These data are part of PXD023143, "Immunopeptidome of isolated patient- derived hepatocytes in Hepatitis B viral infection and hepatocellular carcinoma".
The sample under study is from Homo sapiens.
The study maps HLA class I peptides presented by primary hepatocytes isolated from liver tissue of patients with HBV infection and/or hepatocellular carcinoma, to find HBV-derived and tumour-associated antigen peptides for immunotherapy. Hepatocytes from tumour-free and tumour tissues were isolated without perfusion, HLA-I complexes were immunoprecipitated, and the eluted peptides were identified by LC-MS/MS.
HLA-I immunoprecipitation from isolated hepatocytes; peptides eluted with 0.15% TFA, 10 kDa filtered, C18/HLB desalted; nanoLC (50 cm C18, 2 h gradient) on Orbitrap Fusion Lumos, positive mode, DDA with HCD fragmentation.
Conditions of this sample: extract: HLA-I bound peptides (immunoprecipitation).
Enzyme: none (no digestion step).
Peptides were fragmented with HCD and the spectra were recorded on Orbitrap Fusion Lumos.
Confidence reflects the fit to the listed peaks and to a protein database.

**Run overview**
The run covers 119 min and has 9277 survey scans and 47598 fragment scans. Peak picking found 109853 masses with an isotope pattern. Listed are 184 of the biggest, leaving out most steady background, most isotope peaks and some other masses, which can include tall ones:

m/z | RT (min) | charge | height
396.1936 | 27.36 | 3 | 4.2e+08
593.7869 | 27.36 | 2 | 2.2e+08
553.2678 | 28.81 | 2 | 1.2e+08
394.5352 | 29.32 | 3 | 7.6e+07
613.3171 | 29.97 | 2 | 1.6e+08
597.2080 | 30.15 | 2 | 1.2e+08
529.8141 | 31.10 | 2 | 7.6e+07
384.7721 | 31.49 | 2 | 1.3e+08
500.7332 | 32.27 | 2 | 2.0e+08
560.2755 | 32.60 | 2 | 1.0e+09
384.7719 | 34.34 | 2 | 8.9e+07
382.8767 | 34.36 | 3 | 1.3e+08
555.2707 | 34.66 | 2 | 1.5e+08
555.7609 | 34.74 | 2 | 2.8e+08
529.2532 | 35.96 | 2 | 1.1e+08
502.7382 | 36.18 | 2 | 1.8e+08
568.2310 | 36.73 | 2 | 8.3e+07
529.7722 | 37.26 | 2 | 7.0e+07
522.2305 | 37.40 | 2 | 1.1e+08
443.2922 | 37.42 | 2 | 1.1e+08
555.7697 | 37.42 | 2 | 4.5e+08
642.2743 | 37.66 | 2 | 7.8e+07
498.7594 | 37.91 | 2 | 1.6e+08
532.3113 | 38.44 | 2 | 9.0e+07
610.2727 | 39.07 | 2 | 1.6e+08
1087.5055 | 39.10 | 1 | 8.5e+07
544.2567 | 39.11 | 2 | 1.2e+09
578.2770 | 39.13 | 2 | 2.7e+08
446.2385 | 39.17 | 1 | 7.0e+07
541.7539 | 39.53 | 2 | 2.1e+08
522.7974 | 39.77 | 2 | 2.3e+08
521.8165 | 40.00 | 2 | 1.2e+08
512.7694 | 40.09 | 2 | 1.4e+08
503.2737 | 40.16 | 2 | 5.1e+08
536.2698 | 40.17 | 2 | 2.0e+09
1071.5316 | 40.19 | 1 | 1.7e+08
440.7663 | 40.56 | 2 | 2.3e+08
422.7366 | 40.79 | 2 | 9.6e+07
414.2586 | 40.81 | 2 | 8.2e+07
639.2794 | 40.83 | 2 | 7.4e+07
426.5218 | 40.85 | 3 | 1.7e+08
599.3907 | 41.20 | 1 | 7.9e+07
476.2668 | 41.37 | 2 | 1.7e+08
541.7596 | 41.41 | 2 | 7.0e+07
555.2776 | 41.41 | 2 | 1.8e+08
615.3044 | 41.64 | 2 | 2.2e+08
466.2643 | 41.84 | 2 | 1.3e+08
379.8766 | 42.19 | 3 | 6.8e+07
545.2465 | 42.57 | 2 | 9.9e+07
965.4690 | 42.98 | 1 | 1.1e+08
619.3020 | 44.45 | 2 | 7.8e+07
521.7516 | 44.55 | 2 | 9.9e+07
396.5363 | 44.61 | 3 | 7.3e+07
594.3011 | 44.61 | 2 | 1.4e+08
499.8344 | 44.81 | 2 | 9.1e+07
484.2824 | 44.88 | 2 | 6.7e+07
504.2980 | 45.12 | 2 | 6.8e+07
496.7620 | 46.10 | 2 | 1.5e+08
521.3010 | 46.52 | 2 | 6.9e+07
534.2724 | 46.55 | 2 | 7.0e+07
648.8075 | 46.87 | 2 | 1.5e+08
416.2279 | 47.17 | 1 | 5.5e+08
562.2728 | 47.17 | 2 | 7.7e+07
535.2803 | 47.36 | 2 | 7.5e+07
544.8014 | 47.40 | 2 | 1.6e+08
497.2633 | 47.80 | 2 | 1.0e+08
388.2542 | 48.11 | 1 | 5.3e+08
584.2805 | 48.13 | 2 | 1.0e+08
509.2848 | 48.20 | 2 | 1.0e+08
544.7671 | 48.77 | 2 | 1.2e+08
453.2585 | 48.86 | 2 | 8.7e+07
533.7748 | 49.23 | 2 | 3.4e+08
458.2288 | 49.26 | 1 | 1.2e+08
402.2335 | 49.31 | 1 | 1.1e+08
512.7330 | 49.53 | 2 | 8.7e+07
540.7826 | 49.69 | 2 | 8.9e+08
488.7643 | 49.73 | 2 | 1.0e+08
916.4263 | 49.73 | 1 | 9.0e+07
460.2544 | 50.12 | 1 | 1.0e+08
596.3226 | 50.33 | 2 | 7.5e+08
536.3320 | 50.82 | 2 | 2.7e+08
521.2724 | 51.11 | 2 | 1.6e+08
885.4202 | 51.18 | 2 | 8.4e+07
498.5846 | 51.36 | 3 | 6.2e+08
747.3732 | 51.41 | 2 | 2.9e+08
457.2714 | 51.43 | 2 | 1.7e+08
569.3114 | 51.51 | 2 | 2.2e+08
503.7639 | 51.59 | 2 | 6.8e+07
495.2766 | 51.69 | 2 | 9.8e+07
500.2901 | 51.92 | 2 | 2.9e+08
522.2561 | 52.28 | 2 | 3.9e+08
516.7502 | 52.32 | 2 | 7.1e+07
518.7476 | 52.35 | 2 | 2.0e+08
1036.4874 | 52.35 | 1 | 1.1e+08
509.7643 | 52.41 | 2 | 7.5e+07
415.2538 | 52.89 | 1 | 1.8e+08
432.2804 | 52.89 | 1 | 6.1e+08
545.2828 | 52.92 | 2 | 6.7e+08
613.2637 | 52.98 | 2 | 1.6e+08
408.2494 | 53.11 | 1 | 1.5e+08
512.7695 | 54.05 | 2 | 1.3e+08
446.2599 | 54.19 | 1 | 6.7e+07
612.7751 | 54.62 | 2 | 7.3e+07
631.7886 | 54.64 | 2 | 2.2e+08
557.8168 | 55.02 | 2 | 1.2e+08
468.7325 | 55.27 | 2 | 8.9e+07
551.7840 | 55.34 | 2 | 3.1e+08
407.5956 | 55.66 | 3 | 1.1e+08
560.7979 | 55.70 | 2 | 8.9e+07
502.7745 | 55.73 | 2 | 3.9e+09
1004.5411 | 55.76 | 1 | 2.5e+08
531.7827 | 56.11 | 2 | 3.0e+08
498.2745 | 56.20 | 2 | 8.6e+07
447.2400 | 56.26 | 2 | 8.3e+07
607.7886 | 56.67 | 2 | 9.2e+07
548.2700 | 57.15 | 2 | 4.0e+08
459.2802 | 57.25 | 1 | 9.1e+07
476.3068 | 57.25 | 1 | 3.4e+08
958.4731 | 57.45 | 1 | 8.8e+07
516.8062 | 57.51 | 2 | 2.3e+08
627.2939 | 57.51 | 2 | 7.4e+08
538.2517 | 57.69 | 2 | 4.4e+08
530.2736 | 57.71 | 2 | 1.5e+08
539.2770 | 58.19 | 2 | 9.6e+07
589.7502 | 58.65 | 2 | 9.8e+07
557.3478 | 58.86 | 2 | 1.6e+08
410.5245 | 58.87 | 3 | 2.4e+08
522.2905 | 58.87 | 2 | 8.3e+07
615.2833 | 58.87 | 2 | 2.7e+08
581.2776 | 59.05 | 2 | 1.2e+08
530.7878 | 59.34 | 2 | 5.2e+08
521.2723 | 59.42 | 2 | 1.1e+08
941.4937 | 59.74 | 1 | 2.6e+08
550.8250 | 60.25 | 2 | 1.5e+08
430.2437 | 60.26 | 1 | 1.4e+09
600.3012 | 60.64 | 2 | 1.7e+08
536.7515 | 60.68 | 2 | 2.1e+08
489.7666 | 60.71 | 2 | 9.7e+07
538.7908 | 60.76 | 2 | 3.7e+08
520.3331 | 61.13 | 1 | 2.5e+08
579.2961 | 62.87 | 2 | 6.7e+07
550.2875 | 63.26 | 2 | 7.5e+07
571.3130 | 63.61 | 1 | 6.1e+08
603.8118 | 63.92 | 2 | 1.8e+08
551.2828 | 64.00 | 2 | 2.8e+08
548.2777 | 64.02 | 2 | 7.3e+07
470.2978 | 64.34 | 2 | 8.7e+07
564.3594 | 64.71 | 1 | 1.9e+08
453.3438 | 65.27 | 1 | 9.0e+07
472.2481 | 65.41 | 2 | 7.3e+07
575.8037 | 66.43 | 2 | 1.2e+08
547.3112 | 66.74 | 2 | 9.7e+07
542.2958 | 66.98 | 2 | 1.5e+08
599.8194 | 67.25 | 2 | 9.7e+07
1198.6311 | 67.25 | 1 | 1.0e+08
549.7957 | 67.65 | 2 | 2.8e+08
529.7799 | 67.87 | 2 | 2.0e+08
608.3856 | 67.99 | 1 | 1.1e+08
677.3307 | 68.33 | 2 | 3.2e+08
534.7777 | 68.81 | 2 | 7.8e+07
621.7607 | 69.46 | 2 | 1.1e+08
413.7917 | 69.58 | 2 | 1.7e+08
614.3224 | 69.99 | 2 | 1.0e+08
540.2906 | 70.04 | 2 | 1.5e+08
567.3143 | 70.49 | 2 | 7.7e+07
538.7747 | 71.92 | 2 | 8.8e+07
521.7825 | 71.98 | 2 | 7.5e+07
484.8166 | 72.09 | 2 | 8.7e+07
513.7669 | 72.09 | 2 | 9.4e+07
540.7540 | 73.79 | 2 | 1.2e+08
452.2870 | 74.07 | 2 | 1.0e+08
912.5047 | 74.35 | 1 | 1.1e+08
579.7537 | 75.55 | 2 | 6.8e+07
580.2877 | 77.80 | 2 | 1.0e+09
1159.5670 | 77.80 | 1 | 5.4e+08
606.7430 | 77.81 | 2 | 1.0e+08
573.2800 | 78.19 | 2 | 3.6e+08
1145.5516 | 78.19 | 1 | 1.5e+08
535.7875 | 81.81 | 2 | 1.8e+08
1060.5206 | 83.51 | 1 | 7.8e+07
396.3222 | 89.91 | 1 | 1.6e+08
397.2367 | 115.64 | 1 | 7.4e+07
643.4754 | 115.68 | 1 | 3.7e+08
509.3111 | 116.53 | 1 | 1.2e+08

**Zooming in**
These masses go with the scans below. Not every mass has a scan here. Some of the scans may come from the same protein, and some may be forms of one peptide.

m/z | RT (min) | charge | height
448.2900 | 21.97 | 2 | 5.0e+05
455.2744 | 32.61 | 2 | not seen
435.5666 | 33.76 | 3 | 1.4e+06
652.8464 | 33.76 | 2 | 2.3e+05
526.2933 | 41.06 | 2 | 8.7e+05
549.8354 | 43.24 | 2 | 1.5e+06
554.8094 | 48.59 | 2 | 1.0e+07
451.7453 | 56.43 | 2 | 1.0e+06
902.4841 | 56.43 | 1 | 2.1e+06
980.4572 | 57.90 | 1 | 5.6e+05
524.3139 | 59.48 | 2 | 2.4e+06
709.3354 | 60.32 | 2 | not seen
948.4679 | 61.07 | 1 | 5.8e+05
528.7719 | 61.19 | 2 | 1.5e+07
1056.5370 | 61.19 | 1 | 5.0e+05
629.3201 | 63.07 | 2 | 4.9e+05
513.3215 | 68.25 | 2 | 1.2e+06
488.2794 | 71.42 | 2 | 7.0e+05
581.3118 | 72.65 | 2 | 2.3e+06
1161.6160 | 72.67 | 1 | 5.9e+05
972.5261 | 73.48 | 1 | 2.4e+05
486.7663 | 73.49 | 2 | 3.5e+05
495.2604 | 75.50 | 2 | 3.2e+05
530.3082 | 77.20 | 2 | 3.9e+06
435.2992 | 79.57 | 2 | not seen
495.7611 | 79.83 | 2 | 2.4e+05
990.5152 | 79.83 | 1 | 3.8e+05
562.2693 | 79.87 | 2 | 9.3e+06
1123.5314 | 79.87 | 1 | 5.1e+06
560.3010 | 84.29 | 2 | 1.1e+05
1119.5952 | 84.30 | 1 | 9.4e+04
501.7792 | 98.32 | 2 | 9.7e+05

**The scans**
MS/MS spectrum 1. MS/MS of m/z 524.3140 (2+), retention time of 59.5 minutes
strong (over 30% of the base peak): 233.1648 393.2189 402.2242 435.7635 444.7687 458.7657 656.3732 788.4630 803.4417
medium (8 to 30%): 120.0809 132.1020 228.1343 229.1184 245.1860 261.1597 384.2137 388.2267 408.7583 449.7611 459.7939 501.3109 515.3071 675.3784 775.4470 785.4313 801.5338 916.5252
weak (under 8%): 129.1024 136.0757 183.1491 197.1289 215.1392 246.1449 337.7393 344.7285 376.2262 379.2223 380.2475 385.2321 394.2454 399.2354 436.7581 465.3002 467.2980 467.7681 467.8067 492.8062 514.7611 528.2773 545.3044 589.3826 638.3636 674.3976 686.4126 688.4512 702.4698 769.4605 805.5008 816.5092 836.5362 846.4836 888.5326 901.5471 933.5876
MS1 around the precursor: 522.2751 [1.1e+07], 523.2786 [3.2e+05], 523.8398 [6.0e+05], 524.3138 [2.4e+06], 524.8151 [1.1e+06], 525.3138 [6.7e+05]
Sequences that fit:
- ELREKFIL (0.99)
Annotation: {"y1": 132.1020, "y2": 245.1860, "y6": 805.5008, "y7^2": 459.7939, "b3": 399.2354, "b4": 528.2773, "b5": 656.3732, "b6": 803.4417, "b6^2": 402.2242, "b7": 916.5252, "b7^2": 458.7657, "y6-NH3": 788.4630, "y6-H2O^2": 394.2454, "y7-NH3": 901.5471, "b5-H2O": 638.3636, "b6-H2O": 785.4313, "b6-H2O^2": 393.2189, "b7-H2O^2": 449.7611, "a2": 215.1392, "a6": 775.4470, "a7": 888.5326, "precursor-H2O^2": 515.3071, "internal FI-CO": 233.1648, "internal FI": 261.1597, "immonium F": 120.0809}
Probable co-eluting peptide: LPKLHIVQV, charge 2, m/z 523.84; its peaks: y2 246.1449, b5 589.3826, b6 702.4698, b7 801.5338, y7 836.5362, y8 933.5876

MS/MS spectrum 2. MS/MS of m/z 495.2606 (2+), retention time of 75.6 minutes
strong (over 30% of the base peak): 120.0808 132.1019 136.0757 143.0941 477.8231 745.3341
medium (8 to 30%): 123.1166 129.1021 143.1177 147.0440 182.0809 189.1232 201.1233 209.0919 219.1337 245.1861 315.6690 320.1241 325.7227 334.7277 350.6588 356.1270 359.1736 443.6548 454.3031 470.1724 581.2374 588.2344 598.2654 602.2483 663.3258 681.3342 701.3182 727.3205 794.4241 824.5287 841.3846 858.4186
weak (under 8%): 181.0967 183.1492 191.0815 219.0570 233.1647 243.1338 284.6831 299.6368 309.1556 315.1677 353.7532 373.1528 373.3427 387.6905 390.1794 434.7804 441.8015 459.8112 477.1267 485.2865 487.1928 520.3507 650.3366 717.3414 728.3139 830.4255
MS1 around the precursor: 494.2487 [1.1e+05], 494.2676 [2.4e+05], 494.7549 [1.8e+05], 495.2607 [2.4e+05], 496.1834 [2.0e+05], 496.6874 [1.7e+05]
Sequences that fit:
- [-17.0265]-QPM[+15.9949]NKFLL (0.99)
Annotation: {"y1": 132.1019, "y2": 245.1861, "y4": 520.3507, "b2": 209.0919, "b3": 356.1270, "b4": 470.1724, "b5": 598.2654, "b5^2": 299.6368, "b6": 745.3341, "b7": 858.4186, "b2-H2O": 191.0815, "b5-NH3": 581.2374, "b6-CH4SO": 681.3342, "b6-H2O": 727.3205, "b6-NH3": 728.3139, "b7-CH4SO": 794.4241, "b7-NH3": 841.3846, "a2": 181.0967, "a6": 717.3414, "a7": 830.4255, "internal M[+15.9949]NK": 390.1794, "immonium F": 120.0808}

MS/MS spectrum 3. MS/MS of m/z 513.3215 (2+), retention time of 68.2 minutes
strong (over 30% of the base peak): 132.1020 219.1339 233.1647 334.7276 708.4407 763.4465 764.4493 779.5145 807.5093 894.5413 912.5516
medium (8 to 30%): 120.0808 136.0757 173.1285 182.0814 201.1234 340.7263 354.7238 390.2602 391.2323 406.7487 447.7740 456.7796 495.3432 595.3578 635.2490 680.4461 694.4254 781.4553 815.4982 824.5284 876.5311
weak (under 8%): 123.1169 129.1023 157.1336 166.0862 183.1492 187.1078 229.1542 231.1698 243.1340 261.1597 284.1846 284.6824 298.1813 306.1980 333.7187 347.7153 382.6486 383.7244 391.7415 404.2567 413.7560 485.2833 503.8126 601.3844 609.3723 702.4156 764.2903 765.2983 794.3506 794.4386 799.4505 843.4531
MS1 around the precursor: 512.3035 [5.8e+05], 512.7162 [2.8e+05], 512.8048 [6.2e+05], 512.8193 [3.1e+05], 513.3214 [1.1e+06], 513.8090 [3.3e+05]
Sequences that fit:
- LPLREVVSI (0.99)
Annotation: {"y1": 132.1020, "y2": 219.1339, "y6": 702.4156, "y7": 815.4982, "y8": 912.5516, "y8^2": 456.7796, "b5": 609.3723, "b6": 708.4407, "b6^2": 354.7238, "b7": 807.5093, "b7^2": 404.2567, "b8": 894.5413, "b8^2": 447.7740, "y2-H2O": 201.1234, "b8-H2O": 876.5311, "a2": 183.1492, "a6": 680.4461, "a7": 779.5145, "internal VS": 187.1078, "internal PLREV": 595.3578, "internal PLREVV": 694.4254}

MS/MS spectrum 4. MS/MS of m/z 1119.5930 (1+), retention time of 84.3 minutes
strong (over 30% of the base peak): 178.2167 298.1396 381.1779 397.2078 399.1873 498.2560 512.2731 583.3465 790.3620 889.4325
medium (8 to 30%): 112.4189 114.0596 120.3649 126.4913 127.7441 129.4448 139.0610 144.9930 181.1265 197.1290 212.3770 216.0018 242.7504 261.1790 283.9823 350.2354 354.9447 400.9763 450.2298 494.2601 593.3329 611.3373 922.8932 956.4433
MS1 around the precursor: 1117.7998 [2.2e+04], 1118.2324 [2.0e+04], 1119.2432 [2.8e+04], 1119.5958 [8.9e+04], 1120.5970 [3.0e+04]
Sequences that fit:
- VPAETLYDVL (0.99)
Annotation: {"b2": 197.1290, "b4": 397.2078, "b5": 498.2560, "b6": 611.3373, "b8": 889.4325, "b6-H2O": 593.3329, "a6": 583.3465, "internal PAE": 298.1396, "internal PAET": 399.1873, "internal PAETL": 512.2731}

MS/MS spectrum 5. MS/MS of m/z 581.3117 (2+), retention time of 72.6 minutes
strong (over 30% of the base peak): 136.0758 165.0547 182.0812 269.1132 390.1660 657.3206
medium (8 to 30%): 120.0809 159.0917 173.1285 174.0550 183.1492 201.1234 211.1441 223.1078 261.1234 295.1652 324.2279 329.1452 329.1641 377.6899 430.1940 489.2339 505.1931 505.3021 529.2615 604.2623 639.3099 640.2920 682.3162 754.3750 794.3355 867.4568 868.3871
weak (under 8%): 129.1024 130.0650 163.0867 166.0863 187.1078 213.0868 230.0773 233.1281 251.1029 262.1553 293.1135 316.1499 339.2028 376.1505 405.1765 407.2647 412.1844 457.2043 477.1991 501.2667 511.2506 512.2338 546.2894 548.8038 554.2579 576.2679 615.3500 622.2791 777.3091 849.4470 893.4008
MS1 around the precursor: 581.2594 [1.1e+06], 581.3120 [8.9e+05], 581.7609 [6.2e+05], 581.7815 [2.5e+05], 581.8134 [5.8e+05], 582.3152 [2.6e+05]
Sequences that fit:
- TVDNVQPLLY (0.99)
Annotation: {"y1": 182.0812, "y2": 295.1652, "y4": 505.3021, "b2": 201.1234, "b3": 316.1499, "b4": 430.1940, "b5": 529.2615, "b6": 657.3206, "b7": 754.3750, "b8": 867.4568, "b4-H2O": 412.1844, "b5-H2O": 511.2506, "b5-NH3": 512.2338, "b6-H2O": 639.3099, "b6-NH3": 640.2920, "b8-H2O": 849.4470, "a2": 173.1285, "a5": 501.2667, "internal PL-CO": 183.1492, "internal PL": 211.1441, "internal DN": 230.0773, "internal PLL": 324.2279, "internal VDN": 329.1452, "internal QPL": 339.2028, "internal DNVQ": 457.2043, "immonium Y": 136.0758}

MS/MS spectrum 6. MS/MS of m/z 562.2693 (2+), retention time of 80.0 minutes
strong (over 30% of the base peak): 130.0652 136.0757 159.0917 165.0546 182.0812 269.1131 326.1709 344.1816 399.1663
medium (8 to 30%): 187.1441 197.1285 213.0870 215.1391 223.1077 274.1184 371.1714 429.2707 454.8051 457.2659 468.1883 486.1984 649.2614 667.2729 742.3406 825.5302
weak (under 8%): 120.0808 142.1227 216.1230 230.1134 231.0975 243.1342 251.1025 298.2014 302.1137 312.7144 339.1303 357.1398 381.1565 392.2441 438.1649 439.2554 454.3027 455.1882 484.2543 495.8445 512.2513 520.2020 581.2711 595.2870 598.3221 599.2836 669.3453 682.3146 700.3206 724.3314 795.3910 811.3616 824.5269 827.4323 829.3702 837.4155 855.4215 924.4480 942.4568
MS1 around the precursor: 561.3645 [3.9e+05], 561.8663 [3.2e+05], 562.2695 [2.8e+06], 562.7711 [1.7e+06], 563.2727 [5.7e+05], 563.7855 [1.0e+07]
Sequences that fit:
- LTELPDWSY (0.99)
Annotation: {"y1": 182.0812, "y2": 269.1131, "y3": 455.1882, "y5": 667.2729, "b2": 215.1391, "b3": 344.1816, "b4": 457.2659, "b6": 669.3453, "b7": 855.4215, "b8": 942.4568, "y2-H2O": 251.1025, "y5-H2O": 649.2614, "b2-H2O": 197.1285, "b3-H2O": 326.1709, "b4-H2O": 439.2554, "b7-H2O": 837.4155, "b8-H2O": 924.4480, "a2": 187.1441, "a4": 429.2707, "a7": 827.4323, "internal PD": 213.0870, "internal TE": 231.0975, "internal EL": 243.1342, "internal WS": 274.1184, "internal DW": 302.1137, "internal PDW": 399.1663, "internal PDWS": 486.1984, "internal LPDW": 512.2513, "immonium Y": 136.0757, "immonium W": 159.0917}

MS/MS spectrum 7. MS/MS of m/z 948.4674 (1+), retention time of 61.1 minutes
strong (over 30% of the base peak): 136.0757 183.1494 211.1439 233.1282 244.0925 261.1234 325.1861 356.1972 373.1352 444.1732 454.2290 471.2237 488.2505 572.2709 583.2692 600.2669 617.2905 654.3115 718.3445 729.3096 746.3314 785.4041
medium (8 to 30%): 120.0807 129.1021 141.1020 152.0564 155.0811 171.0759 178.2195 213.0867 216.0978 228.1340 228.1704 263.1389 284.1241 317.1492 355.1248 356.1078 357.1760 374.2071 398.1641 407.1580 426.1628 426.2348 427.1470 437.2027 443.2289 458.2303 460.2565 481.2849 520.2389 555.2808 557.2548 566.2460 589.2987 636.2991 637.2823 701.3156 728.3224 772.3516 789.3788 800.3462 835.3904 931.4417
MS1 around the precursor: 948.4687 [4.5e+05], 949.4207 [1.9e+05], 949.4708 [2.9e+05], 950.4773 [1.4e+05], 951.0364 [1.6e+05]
Sequences that fit:
- YPINEEAL (0.95)
Annotation: {"y7": 785.4041, "b2": 261.1234, "b3": 374.2071, "b4": 488.2505, "b5": 617.2905, "b6": 746.3314, "y5-H2O": 557.2548, "b4-NH3": 471.2237, "b5-NH3": 600.2669, "b6-H2O": 728.3224, "b6-NH3": 729.3096, "b7-NH3": 800.3462, "a2": 233.1282, "a4": 460.2565, "a5": 589.2987, "a6": 718.3445, "precursor-NH3": 931.4417, "internal PIN": 325.1861, "internal NEE-H2O": 355.1248, "internal INE": 357.1760, "internal NEE": 373.1352, "internal NEEA": 444.1732, "internal PINE": 454.2290, "internal PINEE": 583.2692, "internal PINEEA": 654.3115, "immonium Y": 136.0757}

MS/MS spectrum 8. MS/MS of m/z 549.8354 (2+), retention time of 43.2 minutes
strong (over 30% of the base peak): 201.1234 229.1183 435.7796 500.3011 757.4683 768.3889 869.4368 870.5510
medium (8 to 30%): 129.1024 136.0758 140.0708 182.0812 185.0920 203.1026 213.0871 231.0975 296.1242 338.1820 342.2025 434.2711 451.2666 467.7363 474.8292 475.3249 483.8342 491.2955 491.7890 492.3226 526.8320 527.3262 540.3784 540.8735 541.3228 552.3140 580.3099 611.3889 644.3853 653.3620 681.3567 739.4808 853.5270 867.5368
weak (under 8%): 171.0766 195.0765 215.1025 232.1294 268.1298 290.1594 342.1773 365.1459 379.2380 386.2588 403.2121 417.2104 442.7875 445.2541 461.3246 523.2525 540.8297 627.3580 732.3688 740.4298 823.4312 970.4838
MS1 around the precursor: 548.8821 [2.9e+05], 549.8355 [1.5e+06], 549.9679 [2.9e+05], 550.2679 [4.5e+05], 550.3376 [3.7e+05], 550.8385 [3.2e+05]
Sequences that fit:
- DILLRKQNV (0.99)
Annotation: {"y2": 232.1294, "y5": 644.3853, "y6": 757.4683, "y6^2": 379.2380, "y7": 870.5510, "y7^2": 435.7796, "y8^2": 492.3226, "b2": 229.1183, "b3": 342.2025, "b5": 611.3889, "b6": 739.4808, "b7": 867.5368, "b7^2": 434.2711, "b8^2": 491.2955, "y2-NH3": 215.1025, "y3-H2O": 342.1773, "y5-NH3": 627.3580, "y7-NH3": 853.5270, "a2": 201.1234, "precursor-H2O^2": 540.8297, "precursor-NH3^2": 541.3228}

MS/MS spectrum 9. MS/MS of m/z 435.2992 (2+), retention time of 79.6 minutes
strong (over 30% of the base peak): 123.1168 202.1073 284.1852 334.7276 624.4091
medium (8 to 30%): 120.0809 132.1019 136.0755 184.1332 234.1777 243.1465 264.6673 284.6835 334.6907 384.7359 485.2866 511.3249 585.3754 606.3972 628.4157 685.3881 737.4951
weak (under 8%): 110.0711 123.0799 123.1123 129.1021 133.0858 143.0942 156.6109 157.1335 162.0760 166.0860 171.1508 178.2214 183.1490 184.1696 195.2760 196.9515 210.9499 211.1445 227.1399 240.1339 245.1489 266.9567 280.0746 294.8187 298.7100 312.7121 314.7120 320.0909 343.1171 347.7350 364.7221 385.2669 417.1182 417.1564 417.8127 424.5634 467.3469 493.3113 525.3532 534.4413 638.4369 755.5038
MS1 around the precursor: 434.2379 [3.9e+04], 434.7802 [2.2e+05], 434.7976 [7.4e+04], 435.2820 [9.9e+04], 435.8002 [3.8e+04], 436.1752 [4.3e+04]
Sequences that fit: no peptide assigned

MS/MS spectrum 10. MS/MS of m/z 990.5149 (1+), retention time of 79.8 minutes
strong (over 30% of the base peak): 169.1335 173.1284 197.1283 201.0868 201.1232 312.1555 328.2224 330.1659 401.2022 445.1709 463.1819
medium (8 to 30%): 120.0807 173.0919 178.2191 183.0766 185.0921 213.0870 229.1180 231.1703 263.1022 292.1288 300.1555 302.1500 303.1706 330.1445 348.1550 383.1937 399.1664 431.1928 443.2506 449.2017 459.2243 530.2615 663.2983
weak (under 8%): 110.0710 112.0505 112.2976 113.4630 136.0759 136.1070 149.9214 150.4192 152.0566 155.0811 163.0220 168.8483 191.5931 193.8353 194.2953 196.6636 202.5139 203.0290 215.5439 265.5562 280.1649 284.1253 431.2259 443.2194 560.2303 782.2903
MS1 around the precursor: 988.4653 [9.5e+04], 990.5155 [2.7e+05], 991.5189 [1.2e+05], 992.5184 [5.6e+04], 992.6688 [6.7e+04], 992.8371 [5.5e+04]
Sequences that fit:
- TVEAFDPVL (0.99)
Annotation: {"y2": 231.1703, "y3": 328.2224, "y4": 443.2506, "b2": 201.1232, "b3": 330.1659, "b4": 401.2022, "b6": 663.2983, "b4-H2O": 383.1937, "b5-H2O": 530.2615, "a2": 173.1284, "internal PV-CO": 169.1335, "internal EA-CO": 173.0919, "internal EA-H2O": 183.0766, "internal DP-CO": 185.0921, "internal PV": 197.1283, "internal EA": 201.0868, "internal DP": 213.0870, "internal VE": 229.1180, "internal FD": 263.1022, "internal VEA": 300.1555, "internal DPV": 312.1555, "internal EAF-H2O": 330.1445, "internal EAF": 348.1550, "internal AFDP": 431.1928, "internal FDPV": 459.2243, "internal EAFD": 463.1819, "immonium F": 120.0807}

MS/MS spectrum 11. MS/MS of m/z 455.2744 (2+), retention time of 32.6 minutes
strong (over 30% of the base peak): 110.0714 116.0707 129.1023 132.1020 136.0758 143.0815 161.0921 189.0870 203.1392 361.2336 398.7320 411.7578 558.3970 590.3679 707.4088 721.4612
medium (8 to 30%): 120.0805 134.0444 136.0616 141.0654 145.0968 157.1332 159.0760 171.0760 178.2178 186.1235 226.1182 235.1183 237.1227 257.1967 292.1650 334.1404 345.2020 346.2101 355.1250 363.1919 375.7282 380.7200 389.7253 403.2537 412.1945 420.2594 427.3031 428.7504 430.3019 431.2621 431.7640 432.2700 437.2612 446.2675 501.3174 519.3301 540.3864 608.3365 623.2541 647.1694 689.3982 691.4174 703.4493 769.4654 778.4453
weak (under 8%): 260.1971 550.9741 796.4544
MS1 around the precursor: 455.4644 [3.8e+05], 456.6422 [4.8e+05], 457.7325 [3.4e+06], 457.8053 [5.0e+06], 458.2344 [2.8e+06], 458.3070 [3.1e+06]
Sequences that fit:
- STYKKVAL (0.99)
Annotation: {"y1": 132.1020, "y2": 203.1392, "y4": 430.3019, "y5": 558.3970, "y6": 721.4612, "y6^2": 361.2336, "y7^2": 411.7578, "b2": 189.0870, "b5": 608.3365, "b6": 707.4088, "b7": 778.4453, "b7^2": 389.7253, "b2-H2O": 171.0760, "b3-H2O": 334.1404, "b6-H2O": 689.3982, "b6-H2O^2": 345.2020, "b7-H2O^2": 380.7200, "a2": 161.0921, "precursor-H2O^2": 446.2675, "internal KK": 257.1967, "internal YK": 292.1650, "internal YKK": 420.2594, "internal KKVA": 427.3031, "internal YKKV": 519.3301, "immonium Y": 136.0758}

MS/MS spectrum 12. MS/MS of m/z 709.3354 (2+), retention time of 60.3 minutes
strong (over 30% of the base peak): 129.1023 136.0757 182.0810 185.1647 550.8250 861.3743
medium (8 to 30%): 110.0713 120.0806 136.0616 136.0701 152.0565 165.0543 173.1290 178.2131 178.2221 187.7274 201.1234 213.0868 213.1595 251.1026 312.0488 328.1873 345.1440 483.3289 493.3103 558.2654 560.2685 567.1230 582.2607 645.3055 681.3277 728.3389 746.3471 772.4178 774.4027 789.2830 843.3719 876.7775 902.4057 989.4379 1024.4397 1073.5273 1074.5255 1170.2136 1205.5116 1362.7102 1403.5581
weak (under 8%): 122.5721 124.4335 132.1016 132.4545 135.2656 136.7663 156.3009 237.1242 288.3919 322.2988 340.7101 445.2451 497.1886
Sequences that fit:
- LVDTSKQWDYY (0.99)
Annotation: {"y1": 182.0810, "y2": 345.1440, "y6": 902.4057, "y7": 989.4379, "y9": 1205.5116, "b2": 213.1595, "b3": 328.1873, "b7": 772.4178, "b9": 1073.5273, "a2": 185.1647, "internal KQWD": 558.2654, "immonium Y": 136.0757}

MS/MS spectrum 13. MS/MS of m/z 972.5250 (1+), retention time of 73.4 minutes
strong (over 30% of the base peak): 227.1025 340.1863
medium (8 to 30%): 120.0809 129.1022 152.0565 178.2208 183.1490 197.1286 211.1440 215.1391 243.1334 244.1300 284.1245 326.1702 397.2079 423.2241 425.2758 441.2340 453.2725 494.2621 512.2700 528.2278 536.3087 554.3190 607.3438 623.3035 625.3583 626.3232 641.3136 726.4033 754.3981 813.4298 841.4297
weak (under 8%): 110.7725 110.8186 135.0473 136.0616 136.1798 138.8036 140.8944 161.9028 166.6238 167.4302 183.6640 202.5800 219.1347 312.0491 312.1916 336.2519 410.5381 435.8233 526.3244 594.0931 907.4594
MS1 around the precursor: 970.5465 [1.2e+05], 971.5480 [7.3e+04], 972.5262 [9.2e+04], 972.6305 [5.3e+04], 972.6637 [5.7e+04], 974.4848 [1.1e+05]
Sequences that fit:
- LPELTAESL (0.99)
Annotation: {"y2": 219.1347, "b2": 211.1440, "b3": 340.1863, "b4": 453.2725, "b5": 554.3190, "b6": 625.3583, "b7": 754.3981, "b8": 841.4297, "b5-H2O": 536.3087, "b6-H2O": 607.3438, "a2": 183.1490, "a3": 312.1916, "a4": 425.2758, "a5": 526.3244, "a7": 726.4033, "a8": 813.4298, "internal PELT": 441.2340, "internal PELTA": 512.2700, "internal PELTAE": 641.3136}

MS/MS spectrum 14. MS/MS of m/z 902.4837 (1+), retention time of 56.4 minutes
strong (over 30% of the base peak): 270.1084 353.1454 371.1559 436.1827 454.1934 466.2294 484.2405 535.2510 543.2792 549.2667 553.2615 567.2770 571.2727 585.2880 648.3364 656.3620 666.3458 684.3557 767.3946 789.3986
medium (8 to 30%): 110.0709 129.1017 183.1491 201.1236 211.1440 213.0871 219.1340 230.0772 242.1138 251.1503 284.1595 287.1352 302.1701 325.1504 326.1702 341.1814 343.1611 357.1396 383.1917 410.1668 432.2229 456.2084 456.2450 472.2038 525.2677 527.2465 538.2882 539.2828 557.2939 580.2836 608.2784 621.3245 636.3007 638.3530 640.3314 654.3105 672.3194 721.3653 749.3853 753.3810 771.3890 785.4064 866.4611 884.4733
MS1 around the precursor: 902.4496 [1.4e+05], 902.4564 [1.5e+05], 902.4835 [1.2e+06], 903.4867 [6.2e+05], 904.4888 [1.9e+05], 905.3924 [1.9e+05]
Sequences that fit:
- LPDGTTVTV (0.99)
Annotation: {"y2": 219.1340, "y8": 789.3986, "b2": 211.1440, "b3": 326.1702, "b4": 383.1917, "b5": 484.2405, "b6": 585.2880, "b7": 684.3557, "b8": 785.4064, "y2-H2O": 201.1236, "y8-H2O": 771.3890, "b5-H2O": 466.2294, "b6-H2O": 567.2770, "b7-H2O": 666.3458, "b8-H2O": 767.3946, "a2": 183.1491, "a5": 456.2450, "a6": 557.2939, "a7": 656.3620, "precursor-H2O": 884.4733, "internal PDG": 270.1084, "internal TTV-H2O": 284.1595, "internal TTV": 302.1701, "internal PDGT": 371.1559, "internal PDGTT": 472.2038, "internal PDGTTV": 571.2727}

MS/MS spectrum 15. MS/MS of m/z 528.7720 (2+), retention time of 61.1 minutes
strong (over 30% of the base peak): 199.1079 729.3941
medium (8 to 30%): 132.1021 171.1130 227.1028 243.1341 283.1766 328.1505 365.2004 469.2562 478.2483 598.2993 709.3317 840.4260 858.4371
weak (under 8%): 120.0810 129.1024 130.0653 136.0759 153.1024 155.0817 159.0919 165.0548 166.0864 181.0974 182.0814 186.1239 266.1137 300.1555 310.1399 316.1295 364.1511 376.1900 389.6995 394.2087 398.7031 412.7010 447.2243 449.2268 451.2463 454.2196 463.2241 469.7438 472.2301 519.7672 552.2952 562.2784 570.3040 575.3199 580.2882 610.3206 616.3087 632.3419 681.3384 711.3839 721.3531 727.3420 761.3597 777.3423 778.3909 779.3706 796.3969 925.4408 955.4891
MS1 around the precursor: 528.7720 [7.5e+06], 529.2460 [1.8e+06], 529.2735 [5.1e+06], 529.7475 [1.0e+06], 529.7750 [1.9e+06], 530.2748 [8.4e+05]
Sequences that fit:
- TPEPGKWEL (0.99)
Annotation: {"y1": 132.1021, "y3": 447.2243, "y4": 575.3199, "y5": 632.3419, "y6": 729.3941, "y6^2": 365.2004, "y7": 858.4371, "y8": 955.4891, "y8^2": 478.2483, "b2": 199.1079, "b3": 328.1505, "b6": 610.3206, "b7": 796.3969, "b7^2": 398.7031, "b8": 925.4408, "b8^2": 463.2241, "y2-H2O": 243.1341, "y6-H2O": 711.3839, "y7-H2O": 840.4260, "b2-H2O": 181.0974, "b3-H2O": 310.1399, "b7-H2O": 778.3909, "b7-NH3": 779.3706, "b7-H2O^2": 389.6995, "b8-H2O^2": 454.2196, "a2": 171.1130, "a3": 300.1555, "precursor-H2O^2": 519.7672, "internal PG": 155.0817, "internal GK": 186.1239, "internal PE": 227.1028, "internal PGK": 283.1766, "internal WE": 316.1295, "internal PGKW": 469.2562, "internal PGKWE": 598.2993, "immonium W": 159.0919}

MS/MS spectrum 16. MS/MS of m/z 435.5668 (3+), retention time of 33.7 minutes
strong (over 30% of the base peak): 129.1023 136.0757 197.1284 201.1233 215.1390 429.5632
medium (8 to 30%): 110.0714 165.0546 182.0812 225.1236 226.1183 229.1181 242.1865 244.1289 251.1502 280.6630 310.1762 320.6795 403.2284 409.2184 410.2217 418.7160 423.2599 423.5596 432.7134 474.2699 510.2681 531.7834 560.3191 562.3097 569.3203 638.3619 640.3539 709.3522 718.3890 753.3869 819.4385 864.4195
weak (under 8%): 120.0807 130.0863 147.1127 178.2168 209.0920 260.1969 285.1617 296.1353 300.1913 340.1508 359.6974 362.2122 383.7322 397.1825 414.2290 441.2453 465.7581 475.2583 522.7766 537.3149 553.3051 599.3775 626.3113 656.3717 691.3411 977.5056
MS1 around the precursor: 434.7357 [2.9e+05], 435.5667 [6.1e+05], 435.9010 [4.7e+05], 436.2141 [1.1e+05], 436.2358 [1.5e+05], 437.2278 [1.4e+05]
Sequences that fit:
- ELDKTGTHLKY (0.99)
Annotation: {"y1": 182.0812, "y2": 310.1762, "y3": 423.2599, "y4": 560.3191, "y4^2": 280.6630, "y6": 718.3890, "y6^2": 359.6974, "y7": 819.4385, "y7^2": 410.2217, "y8^2": 474.2699, "y9^2": 531.7834, "b10^2": 562.3097, "y8-NH3^2": 465.7581, "y9-H2O^2": 522.7766, "b2-H2O": 225.1236, "b3-H2O": 340.1508, "b6-H2O": 626.3113, "b8-H2O": 864.4195, "b8-H2O^2": 432.7134, "b9-H2O": 977.5056, "b10-H2O^2": 553.3051, "a2": 215.1390, "precursor-H2O^3": 429.5632, "internal LD-CO": 201.1233, "internal LD": 229.1181, "internal LK": 242.1865, "internal DK": 244.1289, "internal HL": 251.1502, "internal GTH": 296.1353, "internal TGTH": 397.1825, "internal GTHL": 409.2184, "immonium H": 110.0714, "immonium Y": 136.0757}

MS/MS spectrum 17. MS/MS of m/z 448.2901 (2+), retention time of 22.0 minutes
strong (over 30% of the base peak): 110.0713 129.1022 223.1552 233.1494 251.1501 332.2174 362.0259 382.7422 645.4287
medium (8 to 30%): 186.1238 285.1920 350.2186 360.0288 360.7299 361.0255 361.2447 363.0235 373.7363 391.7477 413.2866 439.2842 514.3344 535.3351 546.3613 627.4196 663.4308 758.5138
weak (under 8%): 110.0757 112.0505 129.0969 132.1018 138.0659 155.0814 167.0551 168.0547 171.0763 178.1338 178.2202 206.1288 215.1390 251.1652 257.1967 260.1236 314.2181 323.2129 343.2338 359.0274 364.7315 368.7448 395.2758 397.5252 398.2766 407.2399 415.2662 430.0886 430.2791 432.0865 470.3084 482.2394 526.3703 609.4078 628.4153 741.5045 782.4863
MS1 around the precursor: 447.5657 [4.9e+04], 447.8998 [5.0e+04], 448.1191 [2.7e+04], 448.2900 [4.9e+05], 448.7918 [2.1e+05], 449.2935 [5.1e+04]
Sequences that fit:
- HLVGKKTL (0.99)
Annotation: {"y1": 132.1018, "y2": 233.1494, "y3": 361.2447, "y5": 546.3613, "y6": 645.4287, "y7": 758.5138, "b2": 251.1501, "b3": 350.2186, "b4": 407.2399, "b5": 535.3351, "b6": 663.4308, "b6^2": 332.2174, "b7^2": 382.7422, "y2-H2O": 215.1390, "y3-H2O": 343.2338, "y6-H2O": 627.4196, "b7-H2O^2": 373.7363, "a2": 223.1552, "precursor-H2O^2": 439.2842, "internal GK": 186.1238, "internal KK": 257.1967, "internal VGK": 285.1920, "internal GKK": 314.2181, "internal LVGK": 398.2766, "internal VGKK": 413.2866, "internal GKKT": 415.2662, "immonium H": 110.0713}

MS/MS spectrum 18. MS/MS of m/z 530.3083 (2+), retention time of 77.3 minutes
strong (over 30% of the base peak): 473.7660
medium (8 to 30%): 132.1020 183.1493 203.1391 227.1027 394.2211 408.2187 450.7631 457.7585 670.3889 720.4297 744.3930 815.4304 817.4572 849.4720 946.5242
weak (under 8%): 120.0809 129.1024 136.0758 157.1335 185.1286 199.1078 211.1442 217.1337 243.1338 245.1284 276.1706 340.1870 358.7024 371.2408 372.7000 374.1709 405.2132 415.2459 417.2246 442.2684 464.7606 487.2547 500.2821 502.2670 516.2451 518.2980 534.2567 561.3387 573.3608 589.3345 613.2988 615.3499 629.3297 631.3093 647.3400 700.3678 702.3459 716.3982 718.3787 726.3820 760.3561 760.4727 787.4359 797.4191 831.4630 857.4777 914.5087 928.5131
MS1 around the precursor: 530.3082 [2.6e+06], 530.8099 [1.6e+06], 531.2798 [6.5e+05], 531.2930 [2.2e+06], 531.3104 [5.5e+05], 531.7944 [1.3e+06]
Sequences that fit:
- LPEFKELAL (0.99)
Annotation: {"y1": 132.1020, "y2": 203.1391, "y5": 573.3608, "y6": 720.4297, "y7": 849.4720, "y8": 946.5242, "y8^2": 473.7660, "b2": 211.1442, "b3": 340.1870, "b4": 487.2547, "b5": 615.3499, "b6": 744.3930, "b6^2": 372.7000, "b7": 857.4777, "b8": 928.5131, "b8^2": 464.7606, "y2-H2O": 185.1286, "y7-H2O": 831.4630, "b6-H2O": 726.3820, "a2": 183.1493, "a6": 716.3982, "internal PE-CO": 199.1078, "internal PE": 227.1027, "internal EL": 243.1338, "internal FK": 276.1706, "internal PEF": 374.1709, "internal EFK": 405.2132, "internal KELA": 442.2684, "internal PEFK": 502.2670, "internal FKEL": 518.2980, "internal EFKE": 534.2567, "internal PEFKE": 631.3093, "immonium F": 120.0809}
Probable co-eluting peptide: FPFGLEPRV, charge 2, m/z 531.29; its peaks: b2 245.1284, y3 371.2408, y4 500.2821, y6 670.3889, y7 817.4572, y8 914.5087

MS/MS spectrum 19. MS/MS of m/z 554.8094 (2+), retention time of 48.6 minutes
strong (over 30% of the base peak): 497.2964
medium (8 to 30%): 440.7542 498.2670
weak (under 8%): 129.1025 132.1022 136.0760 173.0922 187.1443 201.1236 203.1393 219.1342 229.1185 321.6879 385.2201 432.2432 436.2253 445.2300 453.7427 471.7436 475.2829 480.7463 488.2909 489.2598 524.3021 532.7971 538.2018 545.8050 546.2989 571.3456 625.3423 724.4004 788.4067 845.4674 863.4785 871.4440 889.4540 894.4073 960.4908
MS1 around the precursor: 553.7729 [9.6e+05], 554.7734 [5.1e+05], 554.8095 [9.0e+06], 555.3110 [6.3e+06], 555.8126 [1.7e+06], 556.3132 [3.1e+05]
Sequences that fit:
- DLRTRYTAL (0.99)
Annotation: {"y1": 132.1022, "y2": 203.1393, "y6": 724.4004, "y7^2": 440.7542, "y8^2": 497.2964, "b2": 229.1185, "b3": 385.2201, "b5^2": 321.6879, "b7^2": 453.7427, "b8^2": 489.2598, "y7-NH3": 863.4785, "y7-NH3^2": 432.2432, "y8-H2O^2": 488.2909, "b5-NH3": 625.3423, "b6-NH3": 788.4067, "b7-NH3": 889.4540, "b7-NH3^2": 445.2300, "b8-NH3": 960.4908, "b8-NH3^2": 480.7463, "a2": 201.1236, "precursor-H2O^2": 545.8050, "precursor-NH3^2": 546.2989, "internal TA": 173.0922, "immonium Y": 136.0760}

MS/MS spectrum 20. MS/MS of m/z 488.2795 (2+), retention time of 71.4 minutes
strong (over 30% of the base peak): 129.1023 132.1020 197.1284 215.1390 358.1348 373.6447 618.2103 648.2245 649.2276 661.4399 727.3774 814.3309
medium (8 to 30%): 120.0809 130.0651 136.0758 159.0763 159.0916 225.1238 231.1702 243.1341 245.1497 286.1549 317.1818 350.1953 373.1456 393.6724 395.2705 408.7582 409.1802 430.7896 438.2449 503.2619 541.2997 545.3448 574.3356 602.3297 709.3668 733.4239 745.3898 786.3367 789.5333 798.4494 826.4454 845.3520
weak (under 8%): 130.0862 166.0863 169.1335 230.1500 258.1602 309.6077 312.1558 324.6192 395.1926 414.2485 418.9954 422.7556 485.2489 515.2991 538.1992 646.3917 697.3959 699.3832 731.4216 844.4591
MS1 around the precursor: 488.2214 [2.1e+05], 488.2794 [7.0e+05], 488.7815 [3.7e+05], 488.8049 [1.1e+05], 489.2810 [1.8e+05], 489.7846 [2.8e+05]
Sequences that fit:
- ELSTKWVL (0.99)
Annotation: {"y1": 132.1020, "y2": 231.1702, "y4": 545.3448, "y5": 646.3917, "y6": 733.4239, "b2": 243.1341, "b6": 745.3898, "b7": 844.4591, "b2-H2O": 225.1238, "b3-H2O": 312.1558, "b5-H2O": 541.2997, "b6-H2O": 727.3774, "b7-H2O": 826.4454, "a2": 215.1390, "internal STK": 317.1818, "internal KWV": 414.2485, "internal STKW": 503.2619, "internal TKWV": 515.2991, "immonium W": 159.0916}

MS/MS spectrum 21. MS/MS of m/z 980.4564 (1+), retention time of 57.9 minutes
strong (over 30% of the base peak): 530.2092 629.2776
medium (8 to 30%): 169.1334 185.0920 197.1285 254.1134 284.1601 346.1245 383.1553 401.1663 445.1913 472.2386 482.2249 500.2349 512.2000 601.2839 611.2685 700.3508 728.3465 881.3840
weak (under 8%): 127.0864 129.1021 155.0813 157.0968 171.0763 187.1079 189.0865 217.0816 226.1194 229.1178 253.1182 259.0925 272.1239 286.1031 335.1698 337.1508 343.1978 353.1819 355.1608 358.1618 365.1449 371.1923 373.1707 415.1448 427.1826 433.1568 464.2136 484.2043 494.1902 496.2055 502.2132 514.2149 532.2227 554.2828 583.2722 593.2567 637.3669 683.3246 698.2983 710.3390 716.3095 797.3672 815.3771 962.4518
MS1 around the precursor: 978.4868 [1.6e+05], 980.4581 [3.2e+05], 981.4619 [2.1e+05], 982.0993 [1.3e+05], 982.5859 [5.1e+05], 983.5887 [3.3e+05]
Sequences that fit:
- VPSSEEVSF (0.99)
Annotation: {"y2": 253.1182, "y8": 881.3840, "b2": 197.1285, "b3": 284.1601, "b4": 371.1923, "b5": 500.2349, "b6": 629.2776, "b7": 728.3465, "b8": 815.3771, "b4-H2O": 353.1819, "b5-H2O": 482.2249, "b6-H2O": 611.2685, "b7-H2O": 710.3390, "b8-H2O": 797.3672, "a2": 169.1334, "a4": 343.1978, "a5": 472.2386, "a6": 601.2839, "a7": 700.3508, "precursor-H2O": 962.4518, "internal PSS-H2O": 254.1134, "internal PSS": 272.1239, "internal SEE": 346.1245, "internal EEV": 358.1618, "internal PSSE": 401.1663, "internal SSEE": 433.1568, "internal SEEV": 445.1913, "internal PSSEE": 530.2092}

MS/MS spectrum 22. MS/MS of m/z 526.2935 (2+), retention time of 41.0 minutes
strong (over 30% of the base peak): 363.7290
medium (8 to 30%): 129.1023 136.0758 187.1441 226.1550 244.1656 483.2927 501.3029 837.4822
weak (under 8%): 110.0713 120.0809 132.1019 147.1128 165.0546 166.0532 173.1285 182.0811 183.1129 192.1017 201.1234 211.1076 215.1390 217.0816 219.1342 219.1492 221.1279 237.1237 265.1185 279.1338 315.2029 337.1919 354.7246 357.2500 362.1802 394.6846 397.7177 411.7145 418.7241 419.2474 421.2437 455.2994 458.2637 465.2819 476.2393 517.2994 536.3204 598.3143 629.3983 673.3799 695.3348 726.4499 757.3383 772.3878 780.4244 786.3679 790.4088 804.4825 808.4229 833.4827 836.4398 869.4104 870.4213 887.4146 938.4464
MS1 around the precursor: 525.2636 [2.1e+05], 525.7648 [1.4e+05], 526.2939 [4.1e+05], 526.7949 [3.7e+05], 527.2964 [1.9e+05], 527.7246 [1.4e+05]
Sequences that fit:
- [-17.0265]-QVDPKGSLPK (0.99)
Annotation: {"y1": 147.1128, "y2": 244.1656, "y3": 357.2500, "y5": 501.3029, "y6": 629.3983, "y6^2": 315.2029, "y7": 726.4499, "y7^2": 363.7290, "y8^2": 421.2437, "b2": 211.1076, "b7": 695.3348, "b8": 808.4229, "y1-H2O": 129.1023, "y2-H2O": 226.1550, "y5-H2O": 483.2927, "y7-H2O^2": 354.7246, "b8-H2O": 790.4088, "a2": 183.1129, "a8": 780.4244, "internal SL-CO": 173.1285, "internal SL": 201.1234}

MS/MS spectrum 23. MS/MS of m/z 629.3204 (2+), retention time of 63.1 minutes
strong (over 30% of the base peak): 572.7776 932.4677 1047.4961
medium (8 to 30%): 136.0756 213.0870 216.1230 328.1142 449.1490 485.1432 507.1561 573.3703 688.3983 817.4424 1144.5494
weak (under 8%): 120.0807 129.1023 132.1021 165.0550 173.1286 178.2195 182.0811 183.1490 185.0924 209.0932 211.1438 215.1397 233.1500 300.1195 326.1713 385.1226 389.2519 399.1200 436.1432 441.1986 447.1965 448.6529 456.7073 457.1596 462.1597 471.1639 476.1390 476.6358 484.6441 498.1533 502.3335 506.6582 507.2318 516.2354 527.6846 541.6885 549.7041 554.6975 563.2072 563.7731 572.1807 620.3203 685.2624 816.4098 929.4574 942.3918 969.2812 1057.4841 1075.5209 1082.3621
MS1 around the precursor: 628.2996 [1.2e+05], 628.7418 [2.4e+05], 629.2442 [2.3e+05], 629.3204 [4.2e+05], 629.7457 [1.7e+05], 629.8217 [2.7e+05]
Sequences that fit:
- LPDDEDALRTL (0.99)
Annotation: {"y1": 132.1021, "y2": 233.1500, "y3": 389.2519, "y4": 502.3335, "y5": 573.3703, "y6": 688.3983, "y7": 817.4424, "y8": 932.4677, "y9": 1047.4961, "y10": 1144.5494, "y10^2": 572.7776, "b2": 211.1438, "b3": 326.1713, "b4": 441.1986, "b6": 685.2624, "b10^2": 563.7731, "y2-H2O": 215.1397, "a2": 183.1490, "precursor-H2O^2": 620.3203, "internal PD-CO": 185.0924, "internal PD": 213.0870, "internal PDD": 328.1142, "internal PDDE": 457.1596, "internal PDDED": 572.1807}

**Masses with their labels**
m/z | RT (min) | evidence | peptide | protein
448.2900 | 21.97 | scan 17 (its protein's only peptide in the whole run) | HLVGKKTL | C4BPB (rests on one peptide)
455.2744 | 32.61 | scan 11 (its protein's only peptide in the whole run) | STYKKVAL | ZNF554 (rests on one peptide)
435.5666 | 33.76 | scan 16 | ELDKTGTHLKY | DST
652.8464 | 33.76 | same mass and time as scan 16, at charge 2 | ELDKTGTHLKY | DST
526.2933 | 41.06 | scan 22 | [-17.0265]-QVDPKGSLPK | STARD10
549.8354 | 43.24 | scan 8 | DILLRKQNV | DST
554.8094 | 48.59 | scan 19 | DLRTRYTAL | DST (or a close relative)
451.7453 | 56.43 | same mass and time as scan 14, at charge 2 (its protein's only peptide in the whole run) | LPDGTTVTV | SNX27 (rests on one peptide)
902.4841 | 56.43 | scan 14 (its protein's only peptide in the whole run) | LPDGTTVTV | SNX27 (rests on one peptide)
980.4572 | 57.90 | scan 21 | VPSSEEVSF | PSME4
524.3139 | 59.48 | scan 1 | ELREKFIL | DST (or a close relative)
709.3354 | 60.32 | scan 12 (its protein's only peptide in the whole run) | LVDTSKQWDYY | FIP1L1 (rests on one peptide)
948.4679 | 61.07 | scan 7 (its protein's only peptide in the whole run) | YPINEEAL | PLCG1 (rests on one peptide)
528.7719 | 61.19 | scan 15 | TPEPGKWEL | GCKR
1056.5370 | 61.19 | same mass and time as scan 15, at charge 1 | TPEPGKWEL | GCKR
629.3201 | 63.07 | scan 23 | LPDDEDALRTL | DST
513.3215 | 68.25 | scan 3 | LPLREVVSI | TBC1D8
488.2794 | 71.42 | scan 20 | ELSTKWVL | GCKR
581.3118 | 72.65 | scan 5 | TVDNVQPLLY | KLHL8
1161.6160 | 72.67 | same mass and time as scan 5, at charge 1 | TVDNVQPLLY | KLHL8
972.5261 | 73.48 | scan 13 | LPELTAESL | STRIP1
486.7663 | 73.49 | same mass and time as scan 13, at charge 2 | LPELTAESL | STRIP1
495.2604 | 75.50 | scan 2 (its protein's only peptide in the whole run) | [-17.0265]-QPM[+15.9949]NKFLL | MAP4K1 (rests on one peptide)
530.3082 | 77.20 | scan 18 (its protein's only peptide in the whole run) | LPEFKELAL | MYO5B (rests on one peptide)
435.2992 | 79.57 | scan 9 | not assigned | -
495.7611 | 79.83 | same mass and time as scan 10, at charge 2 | TVEAFDPVL | KLHL8
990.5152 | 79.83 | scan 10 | TVEAFDPVL | KLHL8
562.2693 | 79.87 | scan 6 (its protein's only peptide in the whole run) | LTELPDWSY | MRPL52 (rests on one peptide)
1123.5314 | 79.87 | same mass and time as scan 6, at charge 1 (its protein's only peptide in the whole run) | LTELPDWSY | MRPL52 (rests on one peptide)
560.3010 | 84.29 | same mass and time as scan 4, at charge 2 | VPAETLYDVL | STARD10
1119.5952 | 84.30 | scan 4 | VPAETLYDVL | STARD10
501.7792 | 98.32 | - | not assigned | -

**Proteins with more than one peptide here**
- Scans 1, 8, 16, 19 and 23: 5 peptides of Dystonin (DST, Q03001). These scans cover residues 1402-1410, 5659-5667, 6654-6664, 6951-6961 and 7383-7390 of its 7570 residues. 2 of the peptides could also come from a close relative.
- Scans 4 and 22: 2 peptides of START domain-containing protein 10 (STARD10, Q9Y365). These scans cover residues 77-86 and 188-197 of its 291 residues.
- Scans 5 and 10: 2 peptides of Kelch-like protein 8 (KLHL8, Q9P2G9). These scans cover residues 133-142 and 570-578 of its 620 residues.
- Scans 15 and 20: 2 peptides of Glucokinase regulatory protein (GCKR, Q14397). These scans cover residues 13-21 and 479-486 of its 625 residues.